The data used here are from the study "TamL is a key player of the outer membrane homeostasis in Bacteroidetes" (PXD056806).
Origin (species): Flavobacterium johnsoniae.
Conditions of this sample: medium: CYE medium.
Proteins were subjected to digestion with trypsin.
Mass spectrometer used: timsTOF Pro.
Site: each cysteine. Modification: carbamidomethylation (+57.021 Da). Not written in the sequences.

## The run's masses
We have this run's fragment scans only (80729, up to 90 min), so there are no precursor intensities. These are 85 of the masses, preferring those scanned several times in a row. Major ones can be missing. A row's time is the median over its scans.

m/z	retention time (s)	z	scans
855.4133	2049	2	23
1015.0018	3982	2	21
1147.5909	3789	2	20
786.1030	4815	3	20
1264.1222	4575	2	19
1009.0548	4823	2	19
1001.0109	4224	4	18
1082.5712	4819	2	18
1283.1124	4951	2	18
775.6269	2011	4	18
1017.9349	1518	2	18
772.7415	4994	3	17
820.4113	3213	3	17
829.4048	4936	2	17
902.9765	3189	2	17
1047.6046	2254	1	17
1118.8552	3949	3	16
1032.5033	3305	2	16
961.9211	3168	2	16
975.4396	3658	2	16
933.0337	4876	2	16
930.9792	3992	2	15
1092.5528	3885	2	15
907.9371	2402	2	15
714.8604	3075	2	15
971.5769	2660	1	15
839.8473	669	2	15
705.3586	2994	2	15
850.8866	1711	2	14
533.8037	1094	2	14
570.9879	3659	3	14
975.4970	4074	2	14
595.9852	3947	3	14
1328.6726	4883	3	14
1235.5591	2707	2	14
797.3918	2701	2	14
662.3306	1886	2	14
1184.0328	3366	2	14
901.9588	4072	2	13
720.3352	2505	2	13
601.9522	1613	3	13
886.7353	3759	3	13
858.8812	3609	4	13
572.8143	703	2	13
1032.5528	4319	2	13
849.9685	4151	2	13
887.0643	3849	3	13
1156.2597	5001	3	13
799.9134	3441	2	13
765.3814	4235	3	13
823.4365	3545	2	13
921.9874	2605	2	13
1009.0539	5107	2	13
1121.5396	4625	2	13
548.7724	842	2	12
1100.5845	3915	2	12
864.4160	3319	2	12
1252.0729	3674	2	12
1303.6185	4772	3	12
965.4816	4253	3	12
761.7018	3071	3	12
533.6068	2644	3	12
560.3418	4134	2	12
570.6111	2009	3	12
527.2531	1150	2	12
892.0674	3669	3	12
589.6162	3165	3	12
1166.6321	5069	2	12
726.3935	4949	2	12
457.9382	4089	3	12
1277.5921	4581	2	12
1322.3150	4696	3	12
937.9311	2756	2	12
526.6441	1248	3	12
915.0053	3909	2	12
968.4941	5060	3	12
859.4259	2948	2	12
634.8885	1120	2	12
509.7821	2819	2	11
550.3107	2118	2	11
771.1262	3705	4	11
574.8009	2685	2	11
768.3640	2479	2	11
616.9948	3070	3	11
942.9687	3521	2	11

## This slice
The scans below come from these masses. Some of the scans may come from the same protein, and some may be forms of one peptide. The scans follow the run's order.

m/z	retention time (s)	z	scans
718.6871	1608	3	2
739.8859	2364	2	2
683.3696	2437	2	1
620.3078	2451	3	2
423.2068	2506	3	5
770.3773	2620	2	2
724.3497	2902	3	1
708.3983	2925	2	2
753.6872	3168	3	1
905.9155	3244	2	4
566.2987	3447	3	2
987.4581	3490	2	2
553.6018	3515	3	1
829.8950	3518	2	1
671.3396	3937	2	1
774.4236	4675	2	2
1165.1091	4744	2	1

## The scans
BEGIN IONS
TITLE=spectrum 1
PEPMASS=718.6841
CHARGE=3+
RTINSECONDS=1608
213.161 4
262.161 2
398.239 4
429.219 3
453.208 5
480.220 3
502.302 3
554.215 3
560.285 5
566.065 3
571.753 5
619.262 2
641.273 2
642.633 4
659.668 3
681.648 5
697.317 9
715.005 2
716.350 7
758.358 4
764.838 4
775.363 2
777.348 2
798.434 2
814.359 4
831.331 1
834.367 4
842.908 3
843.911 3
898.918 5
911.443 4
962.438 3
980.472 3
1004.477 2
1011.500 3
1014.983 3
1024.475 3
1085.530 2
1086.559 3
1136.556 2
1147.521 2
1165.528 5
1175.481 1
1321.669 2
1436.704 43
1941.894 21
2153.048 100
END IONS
Assignment: not identified

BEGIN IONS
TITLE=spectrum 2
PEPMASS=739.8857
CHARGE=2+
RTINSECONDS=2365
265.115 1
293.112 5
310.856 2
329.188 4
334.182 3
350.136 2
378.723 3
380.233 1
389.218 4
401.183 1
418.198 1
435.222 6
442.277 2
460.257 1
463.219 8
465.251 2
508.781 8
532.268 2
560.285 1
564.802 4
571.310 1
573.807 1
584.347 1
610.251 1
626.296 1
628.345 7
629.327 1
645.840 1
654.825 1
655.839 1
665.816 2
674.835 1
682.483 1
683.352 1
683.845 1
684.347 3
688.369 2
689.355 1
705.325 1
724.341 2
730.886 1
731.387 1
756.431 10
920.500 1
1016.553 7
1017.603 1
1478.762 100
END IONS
Assignment: IGYEPYKGEIPGR, 99%
Source protein: Large ribosomal subunit assembly factor BipA (bipA, A0A1M5JGF5)
Ion assignments:
329.19 y3
442.28 y4
571.31 y5
628.35 y6
756.43 y7
378.72 y7 2+
460.26 y8 2+
1016.55 y9
508.78 y9 2+
654.83 y11 2+
683.35 y12 2+
334.18 b3
463.22 b4
645.84 y11-H2O 2+
674.84 y12-NH3 2+
705.33 b6-H2O
435.22 a4
730.89 p-H2O 2+
731.39 p-NH3 2+
1478.76 p
350.14 int. GYE
389.22 int. PYK
688.37 int. PYKGEI

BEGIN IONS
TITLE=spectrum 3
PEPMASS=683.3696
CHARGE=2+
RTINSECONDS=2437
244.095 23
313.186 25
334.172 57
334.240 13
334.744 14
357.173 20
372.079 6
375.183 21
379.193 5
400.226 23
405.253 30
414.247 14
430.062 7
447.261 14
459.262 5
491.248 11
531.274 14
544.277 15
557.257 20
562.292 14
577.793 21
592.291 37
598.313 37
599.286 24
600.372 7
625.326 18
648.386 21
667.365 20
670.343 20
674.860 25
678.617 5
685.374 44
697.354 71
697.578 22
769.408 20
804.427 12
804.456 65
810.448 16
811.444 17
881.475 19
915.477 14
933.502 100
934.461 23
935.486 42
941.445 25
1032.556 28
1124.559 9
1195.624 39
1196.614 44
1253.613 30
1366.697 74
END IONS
Assignment: VAYVELVDDSKK, 90%
Source protein: MG2 domain-containing protein (Fjoh_1434, A5FK07)
Ion assignments:
592.29 y5
804.46 y7
933.50 y8
1032.56 y9
1195.62 y10
598.31 y10 2+
334.17 b3
562.29 b5
459.26 y4-H2O
915.48 y8-H2O
625.33 y11-NH3 2+
544.28 b5-H2O
674.86 p-NH3 2+

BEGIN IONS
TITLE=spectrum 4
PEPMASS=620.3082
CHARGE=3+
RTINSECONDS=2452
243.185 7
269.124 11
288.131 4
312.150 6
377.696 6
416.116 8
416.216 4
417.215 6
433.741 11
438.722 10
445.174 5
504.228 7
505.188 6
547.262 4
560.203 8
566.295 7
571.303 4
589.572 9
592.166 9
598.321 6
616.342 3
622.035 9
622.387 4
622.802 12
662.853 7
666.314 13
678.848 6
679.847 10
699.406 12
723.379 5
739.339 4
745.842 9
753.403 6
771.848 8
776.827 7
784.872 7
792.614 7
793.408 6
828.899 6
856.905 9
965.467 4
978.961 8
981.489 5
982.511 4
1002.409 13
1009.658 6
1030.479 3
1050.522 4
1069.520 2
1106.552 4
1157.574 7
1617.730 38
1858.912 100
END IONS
Assignment: IKEGFESSDIHISPDGK, 99%
Source protein: 6-phosphogluconolactonase (Fjoh_4700, A5FAR3)
Ion assignments:
416.22 y4
616.34 y6
753.40 y7
433.74 y8 2+
981.49 y9
1617.73 y15
1106.55 b10
678.85 b12 2+
856.91 b16 2+
598.32 y6-H2O
1050.52 y10-H2O

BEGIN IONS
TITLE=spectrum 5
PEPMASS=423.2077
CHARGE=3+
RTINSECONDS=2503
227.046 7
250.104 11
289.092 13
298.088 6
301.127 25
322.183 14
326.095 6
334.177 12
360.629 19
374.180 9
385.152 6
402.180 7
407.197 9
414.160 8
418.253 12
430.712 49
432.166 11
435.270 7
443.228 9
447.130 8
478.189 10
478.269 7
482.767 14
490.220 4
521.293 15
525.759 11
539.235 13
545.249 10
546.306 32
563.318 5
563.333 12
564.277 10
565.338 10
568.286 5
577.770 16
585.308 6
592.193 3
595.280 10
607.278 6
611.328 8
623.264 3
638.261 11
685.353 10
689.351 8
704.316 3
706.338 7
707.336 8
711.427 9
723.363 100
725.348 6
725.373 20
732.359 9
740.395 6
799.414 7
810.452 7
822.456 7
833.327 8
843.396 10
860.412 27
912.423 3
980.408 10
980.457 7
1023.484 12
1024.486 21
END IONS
Assignment: IMYHCQLFR, 99%
Source protein: Large ribosomal subunit assembly factor BipA (bipA, A0A1M5JGF5)
Ion assignments:
322.18 y2
435.27 y3
563.33 y4
723.36 y5
860.41 y6
430.71 y6 2+
1023.48 y7
577.77 y8 2+
545.25 b4
833.33 b6
546.31 y4-NH3
706.34 y5-NH3
843.40 y6-NH3
402.18 int. CQL
432.17 int. MYH
539.24 int. HCQL

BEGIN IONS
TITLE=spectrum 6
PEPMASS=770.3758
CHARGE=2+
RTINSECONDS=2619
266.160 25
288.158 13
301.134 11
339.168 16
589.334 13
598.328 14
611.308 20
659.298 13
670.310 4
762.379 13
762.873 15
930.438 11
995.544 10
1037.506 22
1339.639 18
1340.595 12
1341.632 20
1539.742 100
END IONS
Assignment: SISSQIENAYYHK, 90%
Source protein: MG2 domain-containing protein (Fjoh_1434, A5FK07)
Ion assignments:
1037.51 y8
1339.64 y11
670.31 y11 2+
288.16 b3
930.44 b9
266.16 y2-H2O
598.33 b6-H2O
1539.74 p

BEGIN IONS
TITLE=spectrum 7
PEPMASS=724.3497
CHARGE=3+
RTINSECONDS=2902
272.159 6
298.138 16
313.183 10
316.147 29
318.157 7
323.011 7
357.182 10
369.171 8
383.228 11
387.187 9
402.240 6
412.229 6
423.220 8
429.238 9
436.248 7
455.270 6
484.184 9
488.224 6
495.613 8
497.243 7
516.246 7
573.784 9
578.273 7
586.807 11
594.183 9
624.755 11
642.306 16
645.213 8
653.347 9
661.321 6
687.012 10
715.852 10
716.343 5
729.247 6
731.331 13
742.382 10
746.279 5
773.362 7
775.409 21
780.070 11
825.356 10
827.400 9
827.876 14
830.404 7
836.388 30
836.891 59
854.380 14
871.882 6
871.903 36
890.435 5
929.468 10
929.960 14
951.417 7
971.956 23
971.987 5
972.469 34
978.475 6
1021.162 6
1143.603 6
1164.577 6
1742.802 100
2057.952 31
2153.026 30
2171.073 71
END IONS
Assignment: IDSIAQNFQYTDGSVNKDR, 90%
Source protein: 6-phosphogluconolactonase (Fjoh_4700, A5FAR3)
Ion assignments:
775.41 y7
890.44 y8
836.39 y14 2+
1742.80 y15
871.90 y15 2+
971.96 y17 2+
2057.95 y18
316.15 b3
429.24 b4
742.38 b7
827.40 y14-H2O 2+
827.88 y14-NH3 2+
298.14 b3-H2O
272.16 int. SIA
387.19 int. DSIA
836.89 y14 2+ iso1

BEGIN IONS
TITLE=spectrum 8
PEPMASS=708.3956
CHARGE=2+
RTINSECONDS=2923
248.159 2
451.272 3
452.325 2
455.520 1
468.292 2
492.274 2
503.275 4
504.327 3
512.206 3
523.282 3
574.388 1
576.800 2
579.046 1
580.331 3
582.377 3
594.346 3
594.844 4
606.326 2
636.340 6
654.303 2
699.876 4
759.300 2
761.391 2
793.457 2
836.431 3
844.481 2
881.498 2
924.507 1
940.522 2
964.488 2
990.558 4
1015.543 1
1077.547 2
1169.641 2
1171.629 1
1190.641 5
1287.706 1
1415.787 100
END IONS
Assignment: KPLIETQNPFTK, 90%
Source protein: 6-phosphogluconolactonase (Fjoh_4700, A5FAR3)
Ion assignments:
248.16 y2
492.27 y4
606.33 y5
964.49 y8
1077.55 y9
1190.64 y10
1287.71 y11
452.33 b4
924.51 b8
793.46 b7-NH3
699.88 p-NH3 2+
1415.79 p

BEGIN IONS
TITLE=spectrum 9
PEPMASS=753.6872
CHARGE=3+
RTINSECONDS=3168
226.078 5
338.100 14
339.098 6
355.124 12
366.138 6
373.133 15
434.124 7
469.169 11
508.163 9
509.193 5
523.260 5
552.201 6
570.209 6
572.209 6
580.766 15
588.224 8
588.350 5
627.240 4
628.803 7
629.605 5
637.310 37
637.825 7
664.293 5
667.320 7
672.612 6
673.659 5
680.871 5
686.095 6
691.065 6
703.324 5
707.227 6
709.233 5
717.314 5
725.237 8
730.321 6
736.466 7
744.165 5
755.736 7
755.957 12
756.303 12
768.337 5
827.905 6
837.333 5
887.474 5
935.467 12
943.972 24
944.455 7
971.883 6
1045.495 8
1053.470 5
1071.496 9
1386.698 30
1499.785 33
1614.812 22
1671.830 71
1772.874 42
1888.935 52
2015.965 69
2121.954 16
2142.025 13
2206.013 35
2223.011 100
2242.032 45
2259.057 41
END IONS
Assignment: ENENTGDLILDNNDLERER, 99%
Source protein: Large ribosomal subunit assembly factor BipA (bipA, A0A1M5JGF5)
Ion assignments:
1045.50 y8
523.26 y8 2+
580.77 y9 2+
637.31 y10 2+
1386.70 y11
1499.79 y12
1614.81 y13
1671.83 y14
1772.87 y15
943.97 y16 2+
2015.97 y17
373.13 b3
588.22 b5
628.80 y10-NH3 2+
827.91 y14-NH3 2+
935.47 y16-NH3 2+
226.08 b2-H2O
355.12 b3-H2O
469.17 b4-H2O
570.21 b5-H2O
627.24 b6-H2O
2259.06 p

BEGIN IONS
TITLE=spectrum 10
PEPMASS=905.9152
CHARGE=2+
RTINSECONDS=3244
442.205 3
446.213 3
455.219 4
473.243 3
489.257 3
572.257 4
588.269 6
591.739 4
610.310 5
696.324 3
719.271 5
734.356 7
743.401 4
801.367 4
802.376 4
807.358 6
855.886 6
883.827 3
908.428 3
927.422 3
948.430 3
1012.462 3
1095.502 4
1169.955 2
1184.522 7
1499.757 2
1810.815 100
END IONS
Assignment: TPNAGSVSSFEFNPDNK, 90%
Source protein: 6-phosphogluconolactonase (Fjoh_4700, A5FAR3)
Ion assignments:
473.24 y4
734.36 y6
1184.52 y10
801.37 b9
948.43 b10
455.22 y4-H2O
696.32 b8-H2O
1810.82 p
802.38 b9 iso1

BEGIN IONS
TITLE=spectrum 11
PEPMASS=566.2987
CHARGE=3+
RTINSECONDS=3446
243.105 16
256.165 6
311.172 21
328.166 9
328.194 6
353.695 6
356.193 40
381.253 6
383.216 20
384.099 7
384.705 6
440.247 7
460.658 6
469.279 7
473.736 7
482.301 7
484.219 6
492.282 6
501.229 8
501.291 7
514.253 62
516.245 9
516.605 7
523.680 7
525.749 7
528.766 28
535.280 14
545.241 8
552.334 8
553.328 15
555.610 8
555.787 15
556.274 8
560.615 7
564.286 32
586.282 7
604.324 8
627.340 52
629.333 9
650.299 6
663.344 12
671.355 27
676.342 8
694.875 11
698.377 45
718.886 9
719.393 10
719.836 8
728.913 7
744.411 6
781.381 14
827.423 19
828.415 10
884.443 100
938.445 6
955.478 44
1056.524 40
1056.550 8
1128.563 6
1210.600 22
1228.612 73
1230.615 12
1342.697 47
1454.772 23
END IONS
Assignment: NQLLTATAGEAIMAHR, 99%
Source protein: Large ribosomal subunit assembly factor BipA (bipA, A0A1M5JGF5)
Ion assignments:
383.22 y3
514.25 y4
627.34 y5
698.38 y6
827.42 y7
884.44 y8
955.48 y9
1056.52 y10
528.77 y10 2+
564.29 y11 2+
1228.61 y12
671.36 y13 2+
1454.77 y14
243.11 b2
356.19 b3
469.28 b4
938.45 y9-NH3
1210.60 y12-H2O
718.89 y14-H2O 2+
328.19 a3
560.62 p-NH3 3+
719.39 y14-H2O 2+ iso1

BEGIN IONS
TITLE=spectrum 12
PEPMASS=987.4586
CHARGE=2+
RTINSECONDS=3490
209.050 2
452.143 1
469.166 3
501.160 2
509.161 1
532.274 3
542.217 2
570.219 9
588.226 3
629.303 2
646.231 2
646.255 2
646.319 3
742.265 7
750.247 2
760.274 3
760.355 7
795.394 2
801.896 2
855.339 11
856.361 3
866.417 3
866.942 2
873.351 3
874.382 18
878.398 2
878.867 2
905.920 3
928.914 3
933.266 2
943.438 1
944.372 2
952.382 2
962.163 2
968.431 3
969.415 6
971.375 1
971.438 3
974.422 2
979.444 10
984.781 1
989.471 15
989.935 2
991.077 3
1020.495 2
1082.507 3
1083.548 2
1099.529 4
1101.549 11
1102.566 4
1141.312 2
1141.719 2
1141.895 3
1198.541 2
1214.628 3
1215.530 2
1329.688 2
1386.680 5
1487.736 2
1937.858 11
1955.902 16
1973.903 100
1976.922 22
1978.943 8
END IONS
Compared with scan 9, this peptide measures about 285.14 Da lighter. The peaks in common include scan 9's b5. Moved by the same mass: that scan's y8 to 760.36 (y6 here), y11 to 1101.55 (y9 here), y12 to 1214.63 (y10 here), y13 to 1329.69 (y11 here), y14 to 1386.68 (y12 here).
Assignment: ENENTGDLILDNNDLER, 99%
Source protein: Large ribosomal subunit assembly factor BipA (bipA, A0A1M5JGF5)
Ion assignments:
532.27 y4
646.32 y5
760.36 y6
1101.55 y9
1214.63 y10
1329.69 y11
1386.68 y12
1487.74 y13
588.23 b5
760.27 b7
873.35 b8
1099.53 b10
971.44 y8-NH3
1083.55 y9-H2O
469.17 b4-H2O
570.22 b5-H2O
742.27 b7-H2O
855.34 b8-H2O
968.43 b9-H2O
969.42 b9-NH3
1082.51 b10-NH3
1973.90 p

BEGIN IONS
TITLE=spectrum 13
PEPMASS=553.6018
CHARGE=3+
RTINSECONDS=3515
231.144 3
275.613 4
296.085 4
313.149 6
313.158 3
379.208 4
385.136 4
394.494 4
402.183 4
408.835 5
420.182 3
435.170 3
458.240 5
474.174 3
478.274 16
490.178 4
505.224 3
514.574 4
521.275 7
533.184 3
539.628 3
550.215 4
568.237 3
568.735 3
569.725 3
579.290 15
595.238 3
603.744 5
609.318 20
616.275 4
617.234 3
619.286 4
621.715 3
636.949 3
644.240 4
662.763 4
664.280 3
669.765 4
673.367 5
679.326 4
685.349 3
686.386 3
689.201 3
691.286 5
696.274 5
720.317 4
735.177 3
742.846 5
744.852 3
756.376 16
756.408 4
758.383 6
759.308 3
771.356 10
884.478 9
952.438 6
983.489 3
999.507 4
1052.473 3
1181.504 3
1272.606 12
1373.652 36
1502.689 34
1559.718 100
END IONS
Assignment: VGETDSADKFMVFGR, 99%
Source protein: Large ribosomal subunit assembly factor BipA (bipA, A0A1M5JGF5)
Ion assignments:
379.21 y3
478.27 y4
609.32 y5
756.38 y6
884.48 y7
999.51 y8
579.29 y10 2+
1272.61 y11
1373.65 y12
1502.69 y13
1559.72 y14
1181.50 b11
742.85 b14 2+
771.36 y14-H2O 2+

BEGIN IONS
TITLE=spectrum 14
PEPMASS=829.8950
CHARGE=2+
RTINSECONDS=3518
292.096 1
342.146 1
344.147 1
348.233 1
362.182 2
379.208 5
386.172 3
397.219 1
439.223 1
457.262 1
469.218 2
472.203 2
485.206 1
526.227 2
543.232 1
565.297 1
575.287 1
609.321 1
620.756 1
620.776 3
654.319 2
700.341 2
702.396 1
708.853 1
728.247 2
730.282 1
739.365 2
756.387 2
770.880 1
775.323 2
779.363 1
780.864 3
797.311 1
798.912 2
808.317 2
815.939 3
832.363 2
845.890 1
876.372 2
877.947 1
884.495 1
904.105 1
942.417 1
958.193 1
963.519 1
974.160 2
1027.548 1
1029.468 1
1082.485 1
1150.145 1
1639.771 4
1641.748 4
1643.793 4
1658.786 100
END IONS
The same neutral mass as scan 13, in a different charge state and at about the same time. Recurring here: that scan's y3, y5, y6 and y7.
Assignment: VGETDSADKFMVFGR, 90%
Source protein: Large ribosomal subunit assembly factor BipA (bipA, A0A1M5JGF5)
Ion assignments:
379.21 y3
609.32 y5
756.39 y6
884.50 y7
775.32 b8
362.18 y3-NH3
739.37 y6-NH3
1658.79 p

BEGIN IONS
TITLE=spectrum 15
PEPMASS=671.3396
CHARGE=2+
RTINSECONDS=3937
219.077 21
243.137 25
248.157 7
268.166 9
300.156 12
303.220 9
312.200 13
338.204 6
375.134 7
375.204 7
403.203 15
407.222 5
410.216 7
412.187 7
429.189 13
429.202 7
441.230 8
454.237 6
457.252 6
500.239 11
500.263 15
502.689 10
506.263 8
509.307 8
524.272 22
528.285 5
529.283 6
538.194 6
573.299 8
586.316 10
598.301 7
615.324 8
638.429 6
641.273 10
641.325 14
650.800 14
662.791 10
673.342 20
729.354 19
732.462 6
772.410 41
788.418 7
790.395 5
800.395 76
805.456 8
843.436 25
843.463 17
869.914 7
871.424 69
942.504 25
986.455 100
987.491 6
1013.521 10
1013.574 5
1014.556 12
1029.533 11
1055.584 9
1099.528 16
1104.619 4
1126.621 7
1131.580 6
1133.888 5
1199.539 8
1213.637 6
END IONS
Assignment: EILDAADLYYR, 99%
Source protein: DUF4272 domain-containing protein (Fjoh_4073, A5FCI8)
Ion assignments:
729.35 y5
800.40 y6
871.42 y7
986.46 y8
1099.53 y9
243.14 b2
598.30 y10-NH3 2+
338.20 b3-H2O
524.27 b5-H2O
300.16 int. LDA

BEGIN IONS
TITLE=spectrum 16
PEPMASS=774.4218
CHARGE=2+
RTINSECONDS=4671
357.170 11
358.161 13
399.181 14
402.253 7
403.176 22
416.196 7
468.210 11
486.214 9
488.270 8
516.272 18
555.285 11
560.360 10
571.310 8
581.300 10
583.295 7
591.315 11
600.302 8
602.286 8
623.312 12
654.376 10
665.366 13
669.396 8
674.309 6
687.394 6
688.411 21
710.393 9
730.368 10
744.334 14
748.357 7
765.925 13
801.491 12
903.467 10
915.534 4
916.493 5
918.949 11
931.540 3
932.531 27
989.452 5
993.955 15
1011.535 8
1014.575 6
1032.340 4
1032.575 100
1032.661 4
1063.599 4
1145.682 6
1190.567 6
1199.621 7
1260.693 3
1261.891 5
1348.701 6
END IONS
Assignment: SLSDLTMLQEALVK, 90%
Source protein: Alpha-glycosyltransferase-like protein Glycosyltransferase family 4 (Fjoh_0312, A5FN63)
Ion assignments:
687.39 y6
931.54 y8
1032.58 y9
1145.68 y10
1260.69 y11
403.18 b4
516.27 b5
748.36 b7
669.40 y6-H2O
1014.58 y9-H2O
665.37 y12-H2O 2+
488.27 a5

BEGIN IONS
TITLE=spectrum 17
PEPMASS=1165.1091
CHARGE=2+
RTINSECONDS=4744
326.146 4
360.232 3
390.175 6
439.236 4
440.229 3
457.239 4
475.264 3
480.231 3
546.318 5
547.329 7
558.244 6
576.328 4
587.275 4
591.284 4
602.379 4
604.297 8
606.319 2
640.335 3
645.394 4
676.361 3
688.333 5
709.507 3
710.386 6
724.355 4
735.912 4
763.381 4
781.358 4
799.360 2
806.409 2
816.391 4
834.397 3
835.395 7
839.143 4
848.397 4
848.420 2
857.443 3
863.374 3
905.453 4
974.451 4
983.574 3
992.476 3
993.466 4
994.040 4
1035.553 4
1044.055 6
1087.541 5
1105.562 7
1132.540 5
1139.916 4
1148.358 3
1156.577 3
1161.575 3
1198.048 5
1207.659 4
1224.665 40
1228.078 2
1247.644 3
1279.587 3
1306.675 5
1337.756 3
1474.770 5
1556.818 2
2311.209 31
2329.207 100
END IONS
Assignment: NQTIFTEGTLPTGIFYIQTGK, 90%
Source protein: Transcriptional regulator, Crp/Fnr family (Fjoh_4447, A5FBG9)
Ion assignments:
546.32 y5
1224.67 y11
1337.76 y12
1044.06 y19 2+
457.24 b4
604.30 b5
834.40 b7
992.48 b9
1105.56 b10
1207.66 y11-NH3
1035.55 y19-NH3 2+
326.15 b3-H2O
439.24 b4-H2O
587.28 b5-NH3
688.33 b6-NH3
816.39 b7-H2O
974.45 b9-H2O
1087.54 b10-H2O
1156.58 p-NH3 2+
2329.21 p

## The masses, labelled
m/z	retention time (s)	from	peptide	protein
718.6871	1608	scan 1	not assigned	-
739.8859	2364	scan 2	IGYEPYKGEIPGR	bipA
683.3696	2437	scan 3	VAYVELVDDSKK	MG2 domain-containing protein (A5FK07)
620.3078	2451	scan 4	IKEGFESSDIHISPDGK	6-phosphogluconolactonase (A5FAR3)
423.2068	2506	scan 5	IMYHCQLFR	bipA
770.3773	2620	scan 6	SISSQIENAYYHK	MG2 domain-containing protein (A5FK07)
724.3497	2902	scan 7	IDSIAQNFQYTDGSVNKDR	6-phosphogluconolactonase (A5FAR3)
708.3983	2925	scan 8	KPLIETQNPFTK	6-phosphogluconolactonase (A5FAR3)
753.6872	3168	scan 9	ENENTGDLILDNNDLERER	bipA
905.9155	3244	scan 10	TPNAGSVSSFEFNPDNK	6-phosphogluconolactonase (A5FAR3)
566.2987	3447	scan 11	NQLLTATAGEAIMAHR	bipA
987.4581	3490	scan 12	ENENTGDLILDNNDLER	bipA
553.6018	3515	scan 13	VGETDSADKFMVFGR	bipA
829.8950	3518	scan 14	VGETDSADKFMVFGR	bipA
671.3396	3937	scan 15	EILDAADLYYR	DUF4272 domain-containing protein (A5FCI8)
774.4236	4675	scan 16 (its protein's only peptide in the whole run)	SLSDLTMLQEALVK	Alpha-glycosyltransferase-like protein Glycosyltransferase family 4 (A5FN63) (rests on one peptide)
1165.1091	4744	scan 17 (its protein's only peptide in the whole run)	NQTIFTEGTLPTGIFYIQTGK	Transcriptional regulator, Crp/Fnr family (A5FBG9) (rests on one peptide)

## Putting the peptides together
- Scans 2, 5, 9, 11, 12, 13 and 14: 6 peptides of Large ribosomal subunit assembly factor BipA (bipA, A0A1M5JGF5). These scans cover residues 24-51, 345-359, 450-465 and 467-479 of its 598 residues.
- Scans 3 and 6: 2 peptides of MG2 domain-containing protein (Fjoh_1434, A5FK07). These scans cover residues 66-77 and 343-355 of its 575 residues.
- Scans 4, 7, 8 and 10: 4 peptides of 6-phosphogluconolactonase (Fjoh_4700, A5FAR3). These scans cover residues 83-99, 147-165, 204-215 and 267-283 of its 374 residues.